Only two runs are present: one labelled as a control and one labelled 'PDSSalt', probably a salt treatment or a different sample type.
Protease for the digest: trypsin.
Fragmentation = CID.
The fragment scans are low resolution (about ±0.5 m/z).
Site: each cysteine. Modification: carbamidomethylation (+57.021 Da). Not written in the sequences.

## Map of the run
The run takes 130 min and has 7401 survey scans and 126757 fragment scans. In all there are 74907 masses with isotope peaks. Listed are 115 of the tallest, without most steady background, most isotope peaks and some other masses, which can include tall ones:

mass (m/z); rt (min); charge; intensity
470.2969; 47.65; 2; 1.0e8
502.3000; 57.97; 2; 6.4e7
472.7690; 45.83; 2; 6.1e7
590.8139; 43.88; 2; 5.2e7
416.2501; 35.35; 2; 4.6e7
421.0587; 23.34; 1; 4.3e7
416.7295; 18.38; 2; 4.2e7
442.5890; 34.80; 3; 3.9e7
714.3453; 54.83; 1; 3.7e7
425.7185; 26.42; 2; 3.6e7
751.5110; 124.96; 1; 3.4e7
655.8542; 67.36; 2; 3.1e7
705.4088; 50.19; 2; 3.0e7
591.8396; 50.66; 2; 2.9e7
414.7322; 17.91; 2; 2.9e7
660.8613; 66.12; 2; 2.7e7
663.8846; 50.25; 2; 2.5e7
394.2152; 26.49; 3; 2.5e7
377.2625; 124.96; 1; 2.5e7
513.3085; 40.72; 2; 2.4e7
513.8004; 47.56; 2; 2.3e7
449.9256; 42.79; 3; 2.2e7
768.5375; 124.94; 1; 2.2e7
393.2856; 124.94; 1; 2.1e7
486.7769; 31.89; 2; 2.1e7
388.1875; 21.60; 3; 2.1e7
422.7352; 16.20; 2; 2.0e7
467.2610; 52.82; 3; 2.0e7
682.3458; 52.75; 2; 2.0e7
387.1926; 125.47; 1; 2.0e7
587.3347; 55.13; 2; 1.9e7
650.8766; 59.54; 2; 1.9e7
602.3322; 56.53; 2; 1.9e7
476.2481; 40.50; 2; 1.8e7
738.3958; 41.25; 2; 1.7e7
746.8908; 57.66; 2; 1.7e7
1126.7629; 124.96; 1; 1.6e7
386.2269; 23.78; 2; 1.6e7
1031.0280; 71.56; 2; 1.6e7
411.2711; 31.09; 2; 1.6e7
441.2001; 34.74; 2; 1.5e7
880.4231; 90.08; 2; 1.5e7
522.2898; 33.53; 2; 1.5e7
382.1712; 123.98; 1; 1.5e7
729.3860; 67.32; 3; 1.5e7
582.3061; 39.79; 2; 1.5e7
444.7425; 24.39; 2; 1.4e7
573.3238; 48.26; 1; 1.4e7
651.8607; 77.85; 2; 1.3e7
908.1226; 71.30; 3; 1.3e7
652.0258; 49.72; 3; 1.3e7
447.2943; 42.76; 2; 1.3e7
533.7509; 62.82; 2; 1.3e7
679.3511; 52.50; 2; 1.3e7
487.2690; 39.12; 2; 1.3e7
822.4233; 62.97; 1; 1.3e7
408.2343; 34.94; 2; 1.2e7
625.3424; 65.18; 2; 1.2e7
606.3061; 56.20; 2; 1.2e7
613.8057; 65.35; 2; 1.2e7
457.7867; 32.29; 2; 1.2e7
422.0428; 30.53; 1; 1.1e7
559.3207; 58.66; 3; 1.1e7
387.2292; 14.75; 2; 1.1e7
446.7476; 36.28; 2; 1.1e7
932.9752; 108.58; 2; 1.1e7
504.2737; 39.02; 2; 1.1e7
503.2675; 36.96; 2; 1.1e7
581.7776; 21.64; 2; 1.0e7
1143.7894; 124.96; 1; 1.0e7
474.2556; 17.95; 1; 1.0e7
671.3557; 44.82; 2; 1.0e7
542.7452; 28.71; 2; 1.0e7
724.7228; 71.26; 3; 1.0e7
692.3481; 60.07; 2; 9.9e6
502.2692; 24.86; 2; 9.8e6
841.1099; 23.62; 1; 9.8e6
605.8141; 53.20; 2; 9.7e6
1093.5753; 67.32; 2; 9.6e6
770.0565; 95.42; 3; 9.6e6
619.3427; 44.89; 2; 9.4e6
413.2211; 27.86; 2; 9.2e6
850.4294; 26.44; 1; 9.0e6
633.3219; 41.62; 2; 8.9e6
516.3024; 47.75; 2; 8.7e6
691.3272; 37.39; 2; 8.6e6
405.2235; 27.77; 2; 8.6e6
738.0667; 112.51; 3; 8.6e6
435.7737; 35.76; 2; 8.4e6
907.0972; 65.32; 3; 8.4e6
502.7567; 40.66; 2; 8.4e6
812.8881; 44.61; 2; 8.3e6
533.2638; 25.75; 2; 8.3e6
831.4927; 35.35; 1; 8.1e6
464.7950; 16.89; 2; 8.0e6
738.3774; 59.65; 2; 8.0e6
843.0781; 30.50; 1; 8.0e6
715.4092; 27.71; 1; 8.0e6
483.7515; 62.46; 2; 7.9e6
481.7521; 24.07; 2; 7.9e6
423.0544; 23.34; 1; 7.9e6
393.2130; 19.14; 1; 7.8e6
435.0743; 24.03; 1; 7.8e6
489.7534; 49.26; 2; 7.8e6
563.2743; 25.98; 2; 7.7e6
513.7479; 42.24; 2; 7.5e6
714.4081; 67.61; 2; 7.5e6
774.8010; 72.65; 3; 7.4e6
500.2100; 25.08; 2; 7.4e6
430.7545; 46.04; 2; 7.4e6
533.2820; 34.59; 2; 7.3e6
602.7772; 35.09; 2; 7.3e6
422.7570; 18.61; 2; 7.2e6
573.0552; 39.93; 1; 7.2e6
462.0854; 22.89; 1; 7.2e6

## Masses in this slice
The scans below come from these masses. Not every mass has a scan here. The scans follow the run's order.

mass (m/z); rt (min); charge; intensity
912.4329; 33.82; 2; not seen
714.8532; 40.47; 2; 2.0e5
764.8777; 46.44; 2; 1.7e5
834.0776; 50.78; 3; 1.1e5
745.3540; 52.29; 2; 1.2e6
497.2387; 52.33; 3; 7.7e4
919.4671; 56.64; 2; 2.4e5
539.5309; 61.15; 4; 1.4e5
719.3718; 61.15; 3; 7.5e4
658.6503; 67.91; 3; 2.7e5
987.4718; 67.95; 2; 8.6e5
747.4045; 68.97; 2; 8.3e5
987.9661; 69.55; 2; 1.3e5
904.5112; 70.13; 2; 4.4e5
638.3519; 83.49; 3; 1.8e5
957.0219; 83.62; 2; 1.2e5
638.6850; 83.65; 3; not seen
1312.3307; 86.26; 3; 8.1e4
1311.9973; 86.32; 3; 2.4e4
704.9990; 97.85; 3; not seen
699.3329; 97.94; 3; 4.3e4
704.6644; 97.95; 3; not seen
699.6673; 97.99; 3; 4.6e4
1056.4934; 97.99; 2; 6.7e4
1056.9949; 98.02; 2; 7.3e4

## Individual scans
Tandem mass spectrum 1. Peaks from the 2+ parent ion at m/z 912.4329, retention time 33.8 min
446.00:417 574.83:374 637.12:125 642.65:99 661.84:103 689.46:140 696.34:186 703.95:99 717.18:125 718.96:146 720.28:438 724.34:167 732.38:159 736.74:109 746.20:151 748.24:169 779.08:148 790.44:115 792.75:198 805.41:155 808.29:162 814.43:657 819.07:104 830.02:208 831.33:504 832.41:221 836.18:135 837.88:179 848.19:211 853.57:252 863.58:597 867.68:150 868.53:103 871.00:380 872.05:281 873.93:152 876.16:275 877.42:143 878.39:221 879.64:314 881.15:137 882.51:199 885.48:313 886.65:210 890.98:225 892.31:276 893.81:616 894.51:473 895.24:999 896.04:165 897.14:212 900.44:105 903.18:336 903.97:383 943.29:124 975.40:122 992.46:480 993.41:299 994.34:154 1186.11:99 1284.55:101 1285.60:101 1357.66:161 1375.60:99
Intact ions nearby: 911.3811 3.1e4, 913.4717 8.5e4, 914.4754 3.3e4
Explained peaks: 637.12 (y_7+); 808.29 (y_10+); 895.24 (y_11+); 992.46 (y_12+); 574.83 (y_13++); 696.34 (y_15++); 805.41 (y_17++); 831.33 (b_7+); 1357.66 (b_15+); 975.40 (y_12-NH3+); 814.43 (b_7-NH3+); 900.44 (a_8+); 903.18 (p-H2O++); 832.41 (b_7+ isotope); 993.41 (y_12+ isotope)
Potential peptides:
1. VNFANERPSGGGGGGGFSR via the M+1 peak - 0.90

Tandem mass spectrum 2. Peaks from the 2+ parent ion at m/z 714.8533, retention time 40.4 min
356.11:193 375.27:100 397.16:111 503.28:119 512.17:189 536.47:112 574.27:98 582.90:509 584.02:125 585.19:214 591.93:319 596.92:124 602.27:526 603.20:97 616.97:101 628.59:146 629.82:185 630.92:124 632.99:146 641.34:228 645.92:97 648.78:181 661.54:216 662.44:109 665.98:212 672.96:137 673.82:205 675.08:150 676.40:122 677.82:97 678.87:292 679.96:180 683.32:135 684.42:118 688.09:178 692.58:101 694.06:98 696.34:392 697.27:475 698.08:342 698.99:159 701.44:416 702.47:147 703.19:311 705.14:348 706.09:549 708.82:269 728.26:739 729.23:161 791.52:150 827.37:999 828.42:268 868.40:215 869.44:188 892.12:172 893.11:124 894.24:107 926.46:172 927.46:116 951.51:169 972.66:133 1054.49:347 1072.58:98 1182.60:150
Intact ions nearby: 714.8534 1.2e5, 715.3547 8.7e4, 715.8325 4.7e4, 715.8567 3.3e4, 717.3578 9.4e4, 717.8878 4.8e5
Explained peaks: 397.16 (y_3+); 512.17 (y_4+); 728.26 (y_6+); 827.37 (y_7+); 926.46 (y_8+); 1054.49 (y_9+); 1182.60 (y_10+); 591.93 (y_10++); 375.27 (b_3+); 503.28 (b_4+); 602.27 (b_5+); 701.44 (b_6+); 683.32 (b_6-H2O+); 574.27 (a_5+); 641.34 (y_5+ or y_11++); 706.09 (p-H2O++); 603.20 (b_5+ isotope); 702.47 (b_6+ isotope); 729.23 (y_6+ isotope); 828.42 (y_7+ isotope); 927.46 (y_8+ isotope)
Potential peptides:
1. FVQQVVSEDYSK - 0.99

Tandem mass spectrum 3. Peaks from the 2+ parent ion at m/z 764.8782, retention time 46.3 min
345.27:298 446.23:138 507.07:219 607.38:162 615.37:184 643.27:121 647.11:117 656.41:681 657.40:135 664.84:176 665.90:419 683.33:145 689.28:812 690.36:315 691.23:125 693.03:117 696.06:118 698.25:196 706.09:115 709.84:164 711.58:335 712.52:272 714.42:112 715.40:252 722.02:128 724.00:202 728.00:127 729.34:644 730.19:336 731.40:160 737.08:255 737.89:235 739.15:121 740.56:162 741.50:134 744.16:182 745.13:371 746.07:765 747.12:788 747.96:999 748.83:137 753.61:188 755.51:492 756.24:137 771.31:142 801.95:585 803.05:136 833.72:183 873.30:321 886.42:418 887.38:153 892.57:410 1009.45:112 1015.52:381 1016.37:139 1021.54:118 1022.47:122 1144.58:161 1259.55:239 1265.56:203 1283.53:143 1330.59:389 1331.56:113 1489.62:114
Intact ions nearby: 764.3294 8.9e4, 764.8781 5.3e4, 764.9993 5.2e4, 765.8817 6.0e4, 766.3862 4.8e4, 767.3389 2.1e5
Explained peaks: 345.27 (y_3+); 446.23 (y_4+); 656.41 (y_6+); 771.31 (y_7+); 886.42 (y_8+); 1015.52 (y_9+); 1144.58 (y_10+); 1259.55 (y_11+); 1330.59 (y_12+); 665.90 (y_12++); 715.40 (y_13++); 643.27 (b_6+); 873.30 (b_8+); 1283.53 (b_12+); 1265.56 (b_12-H2O+); 615.37 (a_6+); 755.51 (p-H2O++); 657.40 (y_6+ isotope); 887.38 (y_8+ isotope); 1016.37 (y_9+ isotope); 1331.56 (y_12+ isotope)
Potential peptides:
1. VVADEEDDPLTVAR - 0.99

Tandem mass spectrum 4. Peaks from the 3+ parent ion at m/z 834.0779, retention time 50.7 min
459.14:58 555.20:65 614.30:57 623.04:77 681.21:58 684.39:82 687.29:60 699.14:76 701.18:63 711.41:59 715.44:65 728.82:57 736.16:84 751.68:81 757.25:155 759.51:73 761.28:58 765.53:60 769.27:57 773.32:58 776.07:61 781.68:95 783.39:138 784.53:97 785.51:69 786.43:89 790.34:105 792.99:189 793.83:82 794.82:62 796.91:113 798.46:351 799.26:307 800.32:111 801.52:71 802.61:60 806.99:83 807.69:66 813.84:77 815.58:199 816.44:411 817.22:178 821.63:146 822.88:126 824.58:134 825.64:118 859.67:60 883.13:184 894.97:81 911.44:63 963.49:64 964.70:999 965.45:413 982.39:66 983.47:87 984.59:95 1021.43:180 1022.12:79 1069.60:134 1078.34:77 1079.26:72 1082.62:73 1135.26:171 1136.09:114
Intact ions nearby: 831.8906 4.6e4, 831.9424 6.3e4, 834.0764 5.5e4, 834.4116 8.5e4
Explained peaks: 883.13 (y_16++); 964.70 (y_17++); 1021.43 (y_18++); 1135.26 (y_20++); 757.25 (y_20+++); 790.34 (y_21+++); 459.14 (b_4+); 792.99 (b_14-H2O++)
Potential peptides:
1. MVNNIYLNFDALHGDKEHGGVR via the M+1 peak - 0.70

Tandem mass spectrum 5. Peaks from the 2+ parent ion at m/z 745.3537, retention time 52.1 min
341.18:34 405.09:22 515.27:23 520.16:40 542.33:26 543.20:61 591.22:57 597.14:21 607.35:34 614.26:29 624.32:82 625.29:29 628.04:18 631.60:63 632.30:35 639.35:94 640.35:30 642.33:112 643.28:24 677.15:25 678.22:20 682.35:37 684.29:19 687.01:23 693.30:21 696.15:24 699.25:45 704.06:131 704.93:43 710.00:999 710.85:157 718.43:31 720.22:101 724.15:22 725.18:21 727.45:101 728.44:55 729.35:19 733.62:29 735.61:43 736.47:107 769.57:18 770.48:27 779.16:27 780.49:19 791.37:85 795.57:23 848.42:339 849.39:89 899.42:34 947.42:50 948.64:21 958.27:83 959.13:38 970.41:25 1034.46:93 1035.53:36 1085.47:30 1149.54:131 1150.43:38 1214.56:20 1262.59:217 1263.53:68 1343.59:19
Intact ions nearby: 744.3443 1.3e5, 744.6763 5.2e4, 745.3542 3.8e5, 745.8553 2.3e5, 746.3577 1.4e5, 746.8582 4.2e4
Explained peaks: 405.09 (y_3+); 520.16 (y_4+); 591.22 (y_5+); 720.22 (y_6+); 791.37 (y_7+); 848.42 (y_8+); 947.42 (y_9+); 1034.46 (y_10+); 1149.54 (y_11+); 1262.59 (y_12+); 341.18 (b_3+); 543.20 (b_5+); 642.33 (b_6+); 699.25 (b_7+); 770.48 (b_8+); 899.42 (b_9+); 970.41 (b_10+); 1085.47 (b_11+); 1214.56 (b_12+); 1343.59 (b_13+); 624.32 (b_6-H2O+); 682.35 (b_7-NH3+); 515.27 (a_5+); 614.26 (a_6+); 736.47 (p-H2O++); 643.28 (b_6+ isotope); 849.39 (y_8+ isotope); 1035.53 (y_10+ isotope); 1150.43 (y_11+ isotope); 1263.53 (y_12+ isotope)
Potential peptides:
1. NILDSVGAEADEEK - 0.99

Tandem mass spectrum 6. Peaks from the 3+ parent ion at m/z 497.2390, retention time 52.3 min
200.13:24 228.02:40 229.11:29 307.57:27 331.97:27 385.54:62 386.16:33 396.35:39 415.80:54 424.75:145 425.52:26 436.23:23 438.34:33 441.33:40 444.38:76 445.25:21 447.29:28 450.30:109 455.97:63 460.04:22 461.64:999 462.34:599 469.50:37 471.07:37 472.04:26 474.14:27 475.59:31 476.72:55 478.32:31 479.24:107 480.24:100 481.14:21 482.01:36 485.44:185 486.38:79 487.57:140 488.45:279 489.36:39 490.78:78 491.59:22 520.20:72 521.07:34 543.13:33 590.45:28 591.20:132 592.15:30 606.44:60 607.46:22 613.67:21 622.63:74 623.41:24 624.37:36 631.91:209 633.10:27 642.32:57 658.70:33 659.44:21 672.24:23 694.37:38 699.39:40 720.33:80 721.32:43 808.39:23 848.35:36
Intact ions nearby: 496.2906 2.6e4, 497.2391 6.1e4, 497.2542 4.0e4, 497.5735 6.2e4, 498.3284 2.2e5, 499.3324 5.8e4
The same neutral mass as scan 5, in a different charge state and at about the same time. Recurring here: that scan's b_6+, b_7+, y_4+, y_5+, y_6+ and y_8+.
Explained peaks: 520.20 (y_4+); 591.20 (y_5+); 720.33 (y_6+); 848.35 (y_8+); 424.75 (y_8++); 631.91 (y_12++); 228.02 (b_2+); 642.32 (b_6+); 699.39 (b_7+); 450.30 (b_9++); 200.13 (a_2+); 521.07 (y_4+ isotope); 592.15 (y_5+ isotope); 721.32 (y_6+ isotope)
Potential peptides:
1. NILDSVGAEADEEK - 0.99

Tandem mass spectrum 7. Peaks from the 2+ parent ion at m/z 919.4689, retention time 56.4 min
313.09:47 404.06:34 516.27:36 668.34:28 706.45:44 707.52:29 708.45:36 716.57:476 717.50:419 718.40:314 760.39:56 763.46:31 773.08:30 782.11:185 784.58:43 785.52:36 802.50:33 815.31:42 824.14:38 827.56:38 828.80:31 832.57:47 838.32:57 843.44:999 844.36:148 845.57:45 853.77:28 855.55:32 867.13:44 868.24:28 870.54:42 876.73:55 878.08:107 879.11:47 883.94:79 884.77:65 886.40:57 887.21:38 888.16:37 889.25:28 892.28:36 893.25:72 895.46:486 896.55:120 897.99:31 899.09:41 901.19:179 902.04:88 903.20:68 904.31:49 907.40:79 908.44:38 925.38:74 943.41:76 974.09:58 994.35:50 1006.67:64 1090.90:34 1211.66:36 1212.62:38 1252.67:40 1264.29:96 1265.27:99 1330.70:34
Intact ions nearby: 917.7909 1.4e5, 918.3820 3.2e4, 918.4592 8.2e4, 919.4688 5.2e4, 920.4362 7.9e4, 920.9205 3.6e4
Explained peaks: 895.46 (y_9+); 1252.67 (y_12+); 782.11 (y_15++); 943.41 (b_9+); 925.38 (b_9-H2O+); 896.55 (y_9+ isotope)
Potential peptides:
1. SSTPVNEEVPPLLEGGGR - 0.45

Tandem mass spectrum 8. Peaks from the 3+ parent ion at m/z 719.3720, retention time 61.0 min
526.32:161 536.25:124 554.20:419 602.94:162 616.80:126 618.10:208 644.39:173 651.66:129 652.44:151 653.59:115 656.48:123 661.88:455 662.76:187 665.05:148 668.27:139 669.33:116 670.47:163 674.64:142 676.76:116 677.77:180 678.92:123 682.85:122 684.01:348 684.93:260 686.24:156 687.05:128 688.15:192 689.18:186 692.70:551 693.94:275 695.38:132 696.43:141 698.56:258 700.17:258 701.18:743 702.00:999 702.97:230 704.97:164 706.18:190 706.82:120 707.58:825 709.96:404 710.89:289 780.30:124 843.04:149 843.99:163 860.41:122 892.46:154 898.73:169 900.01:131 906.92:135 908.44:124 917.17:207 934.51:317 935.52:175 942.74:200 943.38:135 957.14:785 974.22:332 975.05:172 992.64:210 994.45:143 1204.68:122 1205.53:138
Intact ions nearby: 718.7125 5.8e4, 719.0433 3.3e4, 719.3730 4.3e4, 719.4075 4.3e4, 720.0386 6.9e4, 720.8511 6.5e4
Explained peaks: 780.30 (y_6+); 994.45 (y_8+); 554.20 (y_9++); 1204.68 (y_10+); 602.94 (y_10++); 652.44 (y_11++); 974.22 (y_17++); 934.51 (b_17++)
Potential peptides:
1. AHGEETVKVPITLDFDDIR via the M+1 peak - 0.40

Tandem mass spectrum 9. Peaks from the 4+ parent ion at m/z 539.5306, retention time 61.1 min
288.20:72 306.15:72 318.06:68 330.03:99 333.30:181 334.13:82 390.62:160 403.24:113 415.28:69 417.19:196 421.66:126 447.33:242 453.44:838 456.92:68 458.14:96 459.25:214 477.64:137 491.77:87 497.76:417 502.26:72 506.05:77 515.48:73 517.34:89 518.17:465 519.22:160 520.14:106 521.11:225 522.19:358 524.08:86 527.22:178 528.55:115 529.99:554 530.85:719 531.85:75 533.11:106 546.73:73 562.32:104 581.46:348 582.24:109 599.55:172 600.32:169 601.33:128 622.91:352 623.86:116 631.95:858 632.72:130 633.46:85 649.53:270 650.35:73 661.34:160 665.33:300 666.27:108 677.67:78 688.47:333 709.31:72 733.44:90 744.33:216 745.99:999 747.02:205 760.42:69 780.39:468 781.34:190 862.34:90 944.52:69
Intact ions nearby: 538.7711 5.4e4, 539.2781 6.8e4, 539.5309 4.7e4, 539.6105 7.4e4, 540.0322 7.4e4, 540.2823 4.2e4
Explained peaks: 288.20 (y_2+); 403.24 (y_3+); 518.17 (y_4+); 665.33 (y_5+); 333.30 (y_5++); 780.39 (y_6+); 447.33 (y_7++); 524.08 (b_5+); 581.46 (b_11++); 631.95 (b_12++); 688.47 (b_13++); 745.99 (b_14++); 497.76 (b_14+++ or y_8++); 519.22 (y_4+ isotope); 666.27 (y_5+ isotope); 781.34 (y_6+ isotope)
Potential peptides:
1. AHGEETVKVPITLDFDDIR - 0.99

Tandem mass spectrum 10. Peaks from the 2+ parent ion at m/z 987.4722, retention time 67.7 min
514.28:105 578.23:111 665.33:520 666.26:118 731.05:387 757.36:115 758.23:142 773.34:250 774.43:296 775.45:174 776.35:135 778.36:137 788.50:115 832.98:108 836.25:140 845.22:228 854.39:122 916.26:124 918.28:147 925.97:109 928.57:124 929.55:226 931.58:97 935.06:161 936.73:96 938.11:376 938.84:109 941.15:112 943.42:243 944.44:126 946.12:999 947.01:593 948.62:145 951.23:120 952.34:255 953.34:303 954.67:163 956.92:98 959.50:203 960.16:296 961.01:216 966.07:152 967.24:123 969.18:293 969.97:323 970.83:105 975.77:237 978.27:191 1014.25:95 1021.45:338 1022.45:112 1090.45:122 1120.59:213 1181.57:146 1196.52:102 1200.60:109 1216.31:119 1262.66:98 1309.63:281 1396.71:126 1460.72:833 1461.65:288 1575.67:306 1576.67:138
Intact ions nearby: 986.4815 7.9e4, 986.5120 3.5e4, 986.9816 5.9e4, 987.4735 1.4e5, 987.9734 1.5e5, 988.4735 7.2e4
Explained peaks: 578.23 (y_5+); 665.33 (y_6+); 778.36 (y_7+); 1021.45 (y_9+); 1120.59 (y_10+); 1460.72 (y_13+); 731.05 (y_13++); 1575.67 (y_14+); 788.50 (y_14++); 938.11 (y_16++); 514.28 (b_4+); 854.39 (b_7+); 953.34 (b_8+); 1196.52 (b_10+); 1309.63 (b_11+); 1396.71 (b_12+); 666.26 (y_6+ isotope); 1022.45 (y_9+ isotope); 1461.65 (y_13+ isotope); 1576.67 (y_14+ isotope)
Potential peptides:
1. VWLDPNEVNEISMANSR - 0.99

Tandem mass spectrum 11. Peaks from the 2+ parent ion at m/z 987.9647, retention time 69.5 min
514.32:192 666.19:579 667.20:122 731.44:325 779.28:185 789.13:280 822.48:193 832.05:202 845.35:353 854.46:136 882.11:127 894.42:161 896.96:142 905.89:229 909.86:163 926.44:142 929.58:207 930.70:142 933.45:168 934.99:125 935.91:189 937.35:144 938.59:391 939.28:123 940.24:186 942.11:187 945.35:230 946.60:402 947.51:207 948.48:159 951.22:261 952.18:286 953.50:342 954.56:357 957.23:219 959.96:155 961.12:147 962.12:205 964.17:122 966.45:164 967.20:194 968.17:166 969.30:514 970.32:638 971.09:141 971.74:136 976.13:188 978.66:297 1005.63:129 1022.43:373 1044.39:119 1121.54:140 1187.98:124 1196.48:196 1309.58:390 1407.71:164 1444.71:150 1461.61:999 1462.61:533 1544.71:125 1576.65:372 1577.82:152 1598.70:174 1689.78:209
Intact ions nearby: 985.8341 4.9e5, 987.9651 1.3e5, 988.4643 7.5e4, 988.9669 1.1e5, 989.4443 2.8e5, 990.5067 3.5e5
Compared with scan 10, this peptide measures about 0.98 Da heavier. Shared peaks include scan 10's b_4+, b_7+, b_8+, b_10+, b_11+, y_13++ and y_16++.
Explained peaks: 666.19 (y_6+); 779.28 (y_7+); 1022.43 (y_9+); 1121.54 (y_10+); 1461.61 (y_13+); 731.44 (y_13++); 1576.65 (y_14+); 1689.78 (y_15+); 845.35 (y_15++); 938.59 (y_16++); 514.32 (b_4+); 854.46 (b_7+); 953.50 (b_8+); 1196.48 (b_10+); 1309.58 (b_11+); 1598.70 (b_14+); 667.20 (y_6+ isotope); 1462.61 (y_13+ isotope); 1577.82 (y_14+ isotope)
Potential peptides:
1. VWLDPNEVNEISMAN(+0.98)SR - 0.90

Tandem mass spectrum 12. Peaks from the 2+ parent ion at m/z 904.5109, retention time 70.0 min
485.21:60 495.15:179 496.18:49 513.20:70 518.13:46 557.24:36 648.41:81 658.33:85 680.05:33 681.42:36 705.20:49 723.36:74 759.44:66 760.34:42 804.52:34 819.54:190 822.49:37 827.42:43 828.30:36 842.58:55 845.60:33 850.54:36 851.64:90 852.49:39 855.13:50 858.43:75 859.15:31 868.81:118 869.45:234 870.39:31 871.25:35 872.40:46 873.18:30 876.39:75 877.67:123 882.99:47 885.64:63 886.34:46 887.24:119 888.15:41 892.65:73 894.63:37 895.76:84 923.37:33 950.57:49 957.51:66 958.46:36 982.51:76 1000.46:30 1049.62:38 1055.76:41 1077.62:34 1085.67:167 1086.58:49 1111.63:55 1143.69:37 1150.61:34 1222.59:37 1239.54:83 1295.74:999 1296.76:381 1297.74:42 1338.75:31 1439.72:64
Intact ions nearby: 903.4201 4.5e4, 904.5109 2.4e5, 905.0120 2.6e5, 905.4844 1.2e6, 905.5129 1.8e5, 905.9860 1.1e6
Explained peaks: 557.24 (y_5+); 658.33 (y_6+); 759.44 (y_7+); 858.43 (y_8+); 957.51 (y_9+); 1085.67 (y_11+); 1295.74 (y_13+); 648.41 (y_13++); 819.54 (y_17++); 513.20 (b_6+); 723.36 (b_8+); 950.57 (b_11+); 1049.62 (b_12+); 1150.61 (b_13+); 495.15 (b_6-H2O+); 485.21 (a_6+); 895.76 (p-H2O++); 760.34 (y_7+ isotope); 958.46 (y_9+ isotope); 1086.58 (y_11+ isotope); 1296.76 (y_13+ isotope)
Potential peptides:
1. GIGN(+0.98)GIPIGAVVTTPEIAK - 0.95

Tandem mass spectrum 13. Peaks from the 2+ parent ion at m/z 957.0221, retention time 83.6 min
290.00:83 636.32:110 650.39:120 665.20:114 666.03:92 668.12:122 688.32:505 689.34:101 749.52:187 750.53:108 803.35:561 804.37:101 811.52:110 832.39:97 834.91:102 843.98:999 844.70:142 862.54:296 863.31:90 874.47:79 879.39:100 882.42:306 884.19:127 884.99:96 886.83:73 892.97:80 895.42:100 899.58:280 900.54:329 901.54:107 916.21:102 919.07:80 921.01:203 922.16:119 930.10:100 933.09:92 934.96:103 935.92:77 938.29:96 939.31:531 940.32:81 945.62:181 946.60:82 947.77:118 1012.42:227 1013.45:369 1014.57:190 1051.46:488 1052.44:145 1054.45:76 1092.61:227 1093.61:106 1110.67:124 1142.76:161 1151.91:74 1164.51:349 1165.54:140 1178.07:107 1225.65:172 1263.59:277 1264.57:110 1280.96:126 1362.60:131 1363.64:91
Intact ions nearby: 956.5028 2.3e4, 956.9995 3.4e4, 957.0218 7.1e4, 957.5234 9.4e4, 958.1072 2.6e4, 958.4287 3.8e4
Explained peaks: 688.32 (y_6+); 803.35 (y_7+); 1051.46 (y_9+); 1164.51 (y_10+); 1263.59 (y_11+); 1362.60 (y_12+); 843.98 (y_15++); 900.54 (y_16++); 650.39 (b_6+); 749.52 (b_7+); 862.54 (b_8+); 1110.67 (b_10+); 1225.65 (b_11+); 945.62 (b_9-H2O+); 1092.61 (b_10-H2O+); 689.34 (y_6+ isotope); 750.53 (b_7+ isotope); 804.37 (y_7+ isotope); 1052.44 (y_9+ isotope); 1165.54 (y_10+ isotope); 1264.57 (y_11+ isotope); 1363.64 (y_12+ isotope)
Potential peptides:
1. ILPNIVVLTFDPDSDVR - 0.99

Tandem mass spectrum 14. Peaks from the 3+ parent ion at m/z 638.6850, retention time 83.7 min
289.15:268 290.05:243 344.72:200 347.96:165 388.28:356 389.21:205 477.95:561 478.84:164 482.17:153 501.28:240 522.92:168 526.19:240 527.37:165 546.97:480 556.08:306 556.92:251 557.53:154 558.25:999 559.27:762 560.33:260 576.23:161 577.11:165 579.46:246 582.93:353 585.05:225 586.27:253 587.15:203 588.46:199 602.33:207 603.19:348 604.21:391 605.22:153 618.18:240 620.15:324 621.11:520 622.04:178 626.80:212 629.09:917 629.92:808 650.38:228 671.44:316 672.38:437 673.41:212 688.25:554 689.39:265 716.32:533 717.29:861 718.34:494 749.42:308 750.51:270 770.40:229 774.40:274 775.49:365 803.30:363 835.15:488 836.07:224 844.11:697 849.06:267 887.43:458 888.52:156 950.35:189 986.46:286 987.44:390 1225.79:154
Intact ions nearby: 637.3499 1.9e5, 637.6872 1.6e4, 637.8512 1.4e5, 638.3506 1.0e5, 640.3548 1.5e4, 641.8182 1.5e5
Explained peaks: 688.25 (y_6+); 344.72 (y_6++); 803.30 (y_7+); 950.35 (y_8+); 526.19 (y_9++); 582.93 (y_10++); 844.11 (y_15++); 650.38 (b_6+); 749.42 (b_7+); 482.17 (b_9++); 556.08 (b_10++); 1225.79 (b_11+); 546.97 (b_10-H2O++); 689.39 (y_6+ isotope)
Potential peptides:
1. ILPNIVVLTFDPDSDVR via the M+1 peak - 0.99

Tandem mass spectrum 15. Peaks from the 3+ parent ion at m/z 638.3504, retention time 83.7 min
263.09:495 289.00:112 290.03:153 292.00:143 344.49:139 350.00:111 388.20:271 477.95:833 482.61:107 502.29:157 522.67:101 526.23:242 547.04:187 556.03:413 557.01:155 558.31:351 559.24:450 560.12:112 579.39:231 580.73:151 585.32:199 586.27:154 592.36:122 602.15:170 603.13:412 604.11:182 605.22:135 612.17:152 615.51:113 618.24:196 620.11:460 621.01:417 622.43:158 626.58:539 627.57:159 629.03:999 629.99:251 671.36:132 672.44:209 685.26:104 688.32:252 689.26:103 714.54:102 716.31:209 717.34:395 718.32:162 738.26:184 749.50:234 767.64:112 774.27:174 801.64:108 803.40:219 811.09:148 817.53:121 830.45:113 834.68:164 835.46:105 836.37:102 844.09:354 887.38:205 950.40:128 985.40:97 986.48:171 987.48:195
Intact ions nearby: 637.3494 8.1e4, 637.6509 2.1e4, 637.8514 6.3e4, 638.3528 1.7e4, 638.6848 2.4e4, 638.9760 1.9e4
The same neutral mass as scan 13, at another charge and at about the same time. The peaks in common include scan 13's b_7+, y_6+, y_7+ and y_15++.
Explained peaks: 688.32 (y_6+); 803.40 (y_7+); 950.40 (y_8+); 526.23 (y_9++); 844.09 (y_15++); 749.50 (b_7+); 482.61 (b_9++); 556.03 (b_10++); 689.26 (y_6+ isotope)
Potential peptides:
1. ILPNIVVLTFDPDSDVR - 0.90

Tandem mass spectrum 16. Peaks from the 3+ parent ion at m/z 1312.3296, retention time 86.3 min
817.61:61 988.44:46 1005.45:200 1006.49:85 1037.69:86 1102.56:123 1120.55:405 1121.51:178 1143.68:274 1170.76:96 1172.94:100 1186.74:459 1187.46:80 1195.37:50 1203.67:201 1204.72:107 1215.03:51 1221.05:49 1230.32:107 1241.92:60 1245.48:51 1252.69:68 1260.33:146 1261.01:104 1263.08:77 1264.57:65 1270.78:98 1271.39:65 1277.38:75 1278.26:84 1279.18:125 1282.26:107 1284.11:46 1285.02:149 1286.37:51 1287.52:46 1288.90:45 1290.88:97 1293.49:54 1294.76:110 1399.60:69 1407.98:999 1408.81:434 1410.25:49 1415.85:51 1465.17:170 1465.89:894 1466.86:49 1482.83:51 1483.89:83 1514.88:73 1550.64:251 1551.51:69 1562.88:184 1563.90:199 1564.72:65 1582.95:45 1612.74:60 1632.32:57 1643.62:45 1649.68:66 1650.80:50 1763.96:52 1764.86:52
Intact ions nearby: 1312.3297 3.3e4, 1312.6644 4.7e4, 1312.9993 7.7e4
Explained peaks: 1203.67 (y_11+); 1037.69 (y_19++); 1186.74 (y_22++); 1260.33 (y_23++); 1407.98 (y_26++); 1465.17 (y_27++); 1514.88 (y_28++); 1550.64 (y_29++); 1643.62 (y_31++); 1005.45 (b_11+); 1120.55 (b_12+); 1415.85 (b_15+); 1562.88 (b_16+); 1649.68 (b_17+); 988.44 (b_11-NH3+); 1102.56 (b_12-H2O+); 1612.74 (b_32-H2O++); 1006.49 (b_11+ isotope); 1121.51 (b_12+ isotope); 1204.72 (y_11+ isotope); 1563.90 (b_16+ isotope); 1650.80 (b_17+ isotope)
Potential peptides:
1. QAPAPALSVAVDPPTFSPNPESSNIQDPEVDALAVYVK via the M+1 peak - 0.75
2. QAPAPALSVAVDPPTFSPN(+0.98)PESSNIQDPEVDALAVYVK - 0.05
3. QAPAPALSVAVDPPTFSPNPESSN(+0.98)IQDPEVDALAVYVK - 0.05
The 1 Da shift has two readings: isotope or deamidation.

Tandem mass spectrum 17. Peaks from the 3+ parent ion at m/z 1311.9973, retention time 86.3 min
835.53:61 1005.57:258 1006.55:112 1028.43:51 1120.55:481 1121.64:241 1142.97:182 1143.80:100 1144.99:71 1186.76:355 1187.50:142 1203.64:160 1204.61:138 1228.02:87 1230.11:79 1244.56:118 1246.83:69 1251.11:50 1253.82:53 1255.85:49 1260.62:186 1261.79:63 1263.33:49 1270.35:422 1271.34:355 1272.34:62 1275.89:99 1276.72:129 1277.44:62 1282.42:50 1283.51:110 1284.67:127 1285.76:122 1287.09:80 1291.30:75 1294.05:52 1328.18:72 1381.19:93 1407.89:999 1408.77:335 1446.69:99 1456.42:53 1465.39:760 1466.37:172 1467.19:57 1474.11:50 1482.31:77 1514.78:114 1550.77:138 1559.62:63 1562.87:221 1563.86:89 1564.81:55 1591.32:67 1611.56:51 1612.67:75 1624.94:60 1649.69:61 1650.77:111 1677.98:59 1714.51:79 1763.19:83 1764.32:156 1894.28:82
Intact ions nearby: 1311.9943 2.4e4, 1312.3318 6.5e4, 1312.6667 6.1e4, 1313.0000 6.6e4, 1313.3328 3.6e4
Explained peaks: 1203.64 (y_11+); 1446.69 (y_13+); 1559.62 (y_14+); 1142.97 (y_21++); 1186.76 (y_22++); 1407.89 (y_26++); 1465.39 (y_27++); 1514.78 (y_28++); 835.53 (b_9+); 1005.57 (b_11+); 1120.55 (b_12+); 1562.87 (b_16+); 1649.69 (b_17+); 1244.56 (b_25++); 1763.19 (b_35++); 1251.11 (y_23-H2O++); 1894.28 (b_37++ or y_37-H2O++); 1006.55 (b_11+ isotope); 1121.64 (b_12+ isotope); 1204.61 (y_11+ isotope); 1563.86 (b_16+ isotope)
Potential peptides:
1. QAPAPALSVAVDPPTFSPNPESSNIQDPEVDALAVYVK - 0.60

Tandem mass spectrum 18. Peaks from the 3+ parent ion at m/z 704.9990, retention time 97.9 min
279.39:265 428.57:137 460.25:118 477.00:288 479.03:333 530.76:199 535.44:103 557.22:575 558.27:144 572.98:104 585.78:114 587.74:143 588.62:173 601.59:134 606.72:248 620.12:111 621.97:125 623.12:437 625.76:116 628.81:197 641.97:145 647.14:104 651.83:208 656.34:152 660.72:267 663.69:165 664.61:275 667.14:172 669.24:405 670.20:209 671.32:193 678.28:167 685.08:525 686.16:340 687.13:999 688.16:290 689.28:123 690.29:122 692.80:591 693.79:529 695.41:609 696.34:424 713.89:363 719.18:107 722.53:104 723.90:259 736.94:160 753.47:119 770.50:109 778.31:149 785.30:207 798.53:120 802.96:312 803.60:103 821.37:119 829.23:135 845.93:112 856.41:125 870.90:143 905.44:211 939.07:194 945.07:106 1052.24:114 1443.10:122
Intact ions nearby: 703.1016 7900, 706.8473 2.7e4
Explained peaks: 460.25 (y_4+); 557.22 (y_5+); 785.30 (y_7+); 856.41 (y_8+); 530.76 (y_10++); 587.74 (y_11++); 660.72 (y_12++); 477.00 (b_4+); 1052.24 (b_9+); 628.81 (b_11++); 664.61 (b_12++); 778.31 (b_14++); 558.27 (y_5+ isotope)
Potential peptides:
1. ETMDMLAFLGM(+15.99)ADLPGVER via the M+1 peak - 0.98

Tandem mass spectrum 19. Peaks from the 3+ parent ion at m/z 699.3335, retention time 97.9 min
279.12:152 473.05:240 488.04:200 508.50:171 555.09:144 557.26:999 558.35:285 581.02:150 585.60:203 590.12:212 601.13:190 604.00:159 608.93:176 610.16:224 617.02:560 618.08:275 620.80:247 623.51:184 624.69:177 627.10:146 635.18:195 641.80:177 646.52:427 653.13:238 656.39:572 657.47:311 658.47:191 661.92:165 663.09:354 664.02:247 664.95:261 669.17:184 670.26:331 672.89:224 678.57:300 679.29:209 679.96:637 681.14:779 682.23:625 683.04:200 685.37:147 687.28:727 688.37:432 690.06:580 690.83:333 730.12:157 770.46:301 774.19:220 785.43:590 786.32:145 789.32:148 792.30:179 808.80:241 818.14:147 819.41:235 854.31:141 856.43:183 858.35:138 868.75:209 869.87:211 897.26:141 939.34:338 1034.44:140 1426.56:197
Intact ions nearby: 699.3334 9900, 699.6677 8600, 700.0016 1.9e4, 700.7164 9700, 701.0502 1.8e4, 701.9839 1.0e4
Explained peaks: 557.26 (y_5+); 279.12 (y_5++); 670.26 (y_6+); 785.43 (y_7+); 856.43 (y_8+); 653.13 (y_12++); 792.30 (b_7+); 939.34 (b_8+); 555.09 (b_10++); 620.80 (b_11++); 656.39 (b_12++); 1426.56 (b_13+); 770.46 (b_14++); 897.26 (b_17++); 590.12 (b_5-H2O+); 774.19 (b_7-H2O+); 1034.44 (b_9-H2O+); 558.35 (y_5+ isotope); 786.32 (y_7+ isotope)
Potential peptides:
1. ETMDMLAFLGMADLPGVER - 0.90

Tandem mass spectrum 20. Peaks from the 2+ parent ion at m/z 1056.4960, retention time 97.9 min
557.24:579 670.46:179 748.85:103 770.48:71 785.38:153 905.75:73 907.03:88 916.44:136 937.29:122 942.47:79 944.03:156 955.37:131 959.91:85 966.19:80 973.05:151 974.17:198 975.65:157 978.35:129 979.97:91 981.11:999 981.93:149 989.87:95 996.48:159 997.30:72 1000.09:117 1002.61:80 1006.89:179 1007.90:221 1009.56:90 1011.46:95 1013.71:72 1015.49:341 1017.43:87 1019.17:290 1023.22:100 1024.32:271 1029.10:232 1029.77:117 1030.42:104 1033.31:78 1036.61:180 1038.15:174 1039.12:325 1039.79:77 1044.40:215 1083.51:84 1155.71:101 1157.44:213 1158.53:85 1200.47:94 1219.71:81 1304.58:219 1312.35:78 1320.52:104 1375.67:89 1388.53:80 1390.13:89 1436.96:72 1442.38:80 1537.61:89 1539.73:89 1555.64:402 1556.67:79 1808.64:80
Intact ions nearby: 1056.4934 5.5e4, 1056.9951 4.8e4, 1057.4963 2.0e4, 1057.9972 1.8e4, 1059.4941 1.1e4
Relative to scan 19, this peptide measures about 16.00 Da heavier. Shared peaks include that scan's y_5+, y_6+ and y_7+. Moved by the same mass: scan 19's b_8+ to 955.37.
Explained peaks: 557.24 (y_5+); 670.46 (y_6+); 785.38 (y_7+); 1044.40 (y_10+); 1157.44 (y_11+); 1304.58 (y_12+); 1375.67 (y_13+); 955.37 (b_8+); 1555.64 (b_14+); 1808.64 (b_17+); 937.29 (b_8-H2O+); 1537.61 (b_14-H2O+); 1158.53 (y_11+ isotope); 1556.67 (b_14+ isotope)
Potential peptides:
1. ETMDM(+15.99)LAFLGMADLPGVER - 0.50
2. ETM(+15.99)DMLAFLGMADLPGVER - 0.40
Localization is not certain.

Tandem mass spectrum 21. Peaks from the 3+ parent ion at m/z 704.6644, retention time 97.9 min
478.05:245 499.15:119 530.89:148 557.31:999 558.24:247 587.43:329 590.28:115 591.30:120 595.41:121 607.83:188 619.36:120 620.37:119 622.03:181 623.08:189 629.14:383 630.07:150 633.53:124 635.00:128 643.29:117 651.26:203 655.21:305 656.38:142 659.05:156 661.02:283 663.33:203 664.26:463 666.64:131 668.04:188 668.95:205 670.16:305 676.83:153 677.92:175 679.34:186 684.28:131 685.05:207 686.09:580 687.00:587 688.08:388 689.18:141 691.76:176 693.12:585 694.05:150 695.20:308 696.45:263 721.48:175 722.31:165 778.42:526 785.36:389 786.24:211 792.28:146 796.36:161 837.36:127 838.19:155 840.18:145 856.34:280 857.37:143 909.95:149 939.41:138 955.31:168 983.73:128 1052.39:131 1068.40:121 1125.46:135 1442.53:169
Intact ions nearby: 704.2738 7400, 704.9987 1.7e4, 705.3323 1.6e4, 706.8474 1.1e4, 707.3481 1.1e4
Relative to scan 19, the neutral mass is about 15.99 Da heavier. Shared peaks include scan 19's b_7+, b_8+, y_5+, y_6+, y_7+ and y_8+. Shifted by that mass, divided by the ion's charge: scan 19's b_11++ to 629.14, b_12++ to 664.26, b_13+ to 1442.53, b_14++ to 778.42, y_12++ to 661.02.
Explained peaks: 557.31 (y_5+); 670.16 (y_6+); 785.36 (y_7+); 856.34 (y_8+); 530.89 (y_10++); 587.43 (y_11++); 661.02 (y_12++); 696.45 (y_13++); 792.28 (b_7+); 939.41 (b_8+); 1052.39 (b_9+); 629.14 (b_11++); 664.26 (b_12++); 1442.53 (b_13+); 778.42 (b_14++); 655.21 (b_12-H2O++); 558.24 (y_5+ isotope); 786.24 (y_7+ isotope); 857.37 (y_8+ isotope)
Potential peptides:
1. ETMDMLAFLGM(+15.99)ADLPGVER - 0.99

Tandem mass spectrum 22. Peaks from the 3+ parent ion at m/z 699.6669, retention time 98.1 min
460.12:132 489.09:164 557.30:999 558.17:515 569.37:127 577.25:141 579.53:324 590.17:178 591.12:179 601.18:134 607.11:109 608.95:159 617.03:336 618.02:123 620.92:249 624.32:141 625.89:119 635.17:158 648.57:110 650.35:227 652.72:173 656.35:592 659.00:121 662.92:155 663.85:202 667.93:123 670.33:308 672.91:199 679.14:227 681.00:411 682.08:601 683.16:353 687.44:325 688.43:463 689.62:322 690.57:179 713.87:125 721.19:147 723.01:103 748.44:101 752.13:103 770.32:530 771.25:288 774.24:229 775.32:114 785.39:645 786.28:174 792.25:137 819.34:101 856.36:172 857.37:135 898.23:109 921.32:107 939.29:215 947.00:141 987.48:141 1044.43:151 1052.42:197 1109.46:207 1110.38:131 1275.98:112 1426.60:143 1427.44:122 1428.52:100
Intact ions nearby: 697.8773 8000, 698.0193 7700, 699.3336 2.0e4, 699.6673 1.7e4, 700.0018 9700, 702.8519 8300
Explained peaks: 460.12 (y_4+); 557.30 (y_5+); 670.33 (y_6+); 785.39 (y_7+); 856.36 (y_8+); 987.48 (y_9+); 1044.43 (y_10+); 579.53 (y_11++); 652.72 (y_12++); 688.43 (y_13++); 721.19 (b_6+); 792.25 (b_7+); 939.29 (b_8+); 1052.42 (b_9+); 1109.46 (b_10+); 620.92 (b_11++); 656.35 (b_12++); 1426.60 (b_13+); 713.87 (b_13++); 770.32 (b_14++); 819.34 (b_15++); 590.17 (b_5-H2O+); 774.24 (b_7-H2O+); 921.32 (b_8-H2O+); 775.32 (b_7-H2O+ isotope); 786.28 (y_7+ isotope); 1110.38 (b_10+ isotope); 1427.44 (b_13+ isotope)
Potential peptides:
1. ETMDMLAFLGMADLPGVER via the M+1 peak - 0.99

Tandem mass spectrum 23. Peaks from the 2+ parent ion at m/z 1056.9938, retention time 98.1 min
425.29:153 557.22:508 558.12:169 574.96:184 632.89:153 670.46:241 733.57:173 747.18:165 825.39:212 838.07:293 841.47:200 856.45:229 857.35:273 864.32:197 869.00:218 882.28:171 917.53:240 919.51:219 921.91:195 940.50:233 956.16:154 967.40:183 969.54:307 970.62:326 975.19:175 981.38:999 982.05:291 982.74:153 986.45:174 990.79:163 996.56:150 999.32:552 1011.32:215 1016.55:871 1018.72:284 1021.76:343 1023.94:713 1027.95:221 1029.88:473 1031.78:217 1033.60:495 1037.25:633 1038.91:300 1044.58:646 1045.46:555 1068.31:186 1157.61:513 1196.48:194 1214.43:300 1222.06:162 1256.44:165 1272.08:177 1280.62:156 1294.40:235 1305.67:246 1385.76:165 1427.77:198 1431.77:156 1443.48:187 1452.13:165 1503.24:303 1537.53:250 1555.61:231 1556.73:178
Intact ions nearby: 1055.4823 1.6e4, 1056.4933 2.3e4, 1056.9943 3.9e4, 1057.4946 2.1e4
Explained peaks: 557.22 (y_5+); 670.46 (y_6+); 856.45 (y_8+); 1044.58 (y_10+); 1157.61 (y_11+); 1068.31 (b_9+); 1256.44 (b_11+); 1555.61 (b_14+); 558.12 (y_5+ isotope); 1556.73 (b_14+ isotope)
Potential peptides:
1. ETMDM(+15.99)LAFLGMADLPGVER via the M+1 peak - 0.20
2. ETM(+15.99)DMLAFLGMADLPGVER via the M+1 peak - 0.15
Localization is not certain.

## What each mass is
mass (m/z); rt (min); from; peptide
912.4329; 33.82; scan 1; VNFANERPSGGGGGGGFSR via the M+1 peak
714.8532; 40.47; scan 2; FVQQVVSEDYSK
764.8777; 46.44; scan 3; VVADEEDDPLTVAR
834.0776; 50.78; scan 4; MVNNIYLNFDALHGDKEHGGVR via the M+1 peak (uncertain)
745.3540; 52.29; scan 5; NILDSVGAEADEEK
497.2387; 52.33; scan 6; NILDSVGAEADEEK
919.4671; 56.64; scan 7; SSTPVNEEVPPLLEGGGR (only a guess)
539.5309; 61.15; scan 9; AHGEETVKVPITLDFDDIR
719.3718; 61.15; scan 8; AHGEETVKVPITLDFDDIR via the M+1 peak (only a guess)
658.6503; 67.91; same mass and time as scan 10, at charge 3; VWLDPNEVNEISMANSR
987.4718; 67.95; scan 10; VWLDPNEVNEISMANSR
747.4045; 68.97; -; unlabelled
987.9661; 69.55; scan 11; VWLDPNEVNEISMAN(+0.98)SR
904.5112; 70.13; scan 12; GIGN(+0.98)GIPIGAVVTTPEIAK
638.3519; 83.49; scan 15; ILPNIVVLTFDPDSDVR
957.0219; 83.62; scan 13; ILPNIVVLTFDPDSDVR
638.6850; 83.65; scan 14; ILPNIVVLTFDPDSDVR via the M+1 peak
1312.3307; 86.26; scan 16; QAPAPALSVAVDPPTFSPNPESSNIQDPEVDALAVYVK via the M+1 peak (uncertain)
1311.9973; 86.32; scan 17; QAPAPALSVAVDPPTFSPNPESSNIQDPEVDALAVYVK (uncertain)
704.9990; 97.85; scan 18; ETMDMLAFLGM(+15.99)ADLPGVER via the M+1 peak
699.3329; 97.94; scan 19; ETMDMLAFLGMADLPGVER
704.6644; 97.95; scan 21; ETMDMLAFLGM(+15.99)ADLPGVER
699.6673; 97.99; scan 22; ETMDMLAFLGMADLPGVER via the M+1 peak
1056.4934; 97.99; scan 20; ETMDM(+15.99)LAFLGMADLPGVER (site uncertain)
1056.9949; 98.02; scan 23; ETMDM(+15.99)LAFLGMADLPGVER via the M+1 peak (only a guess)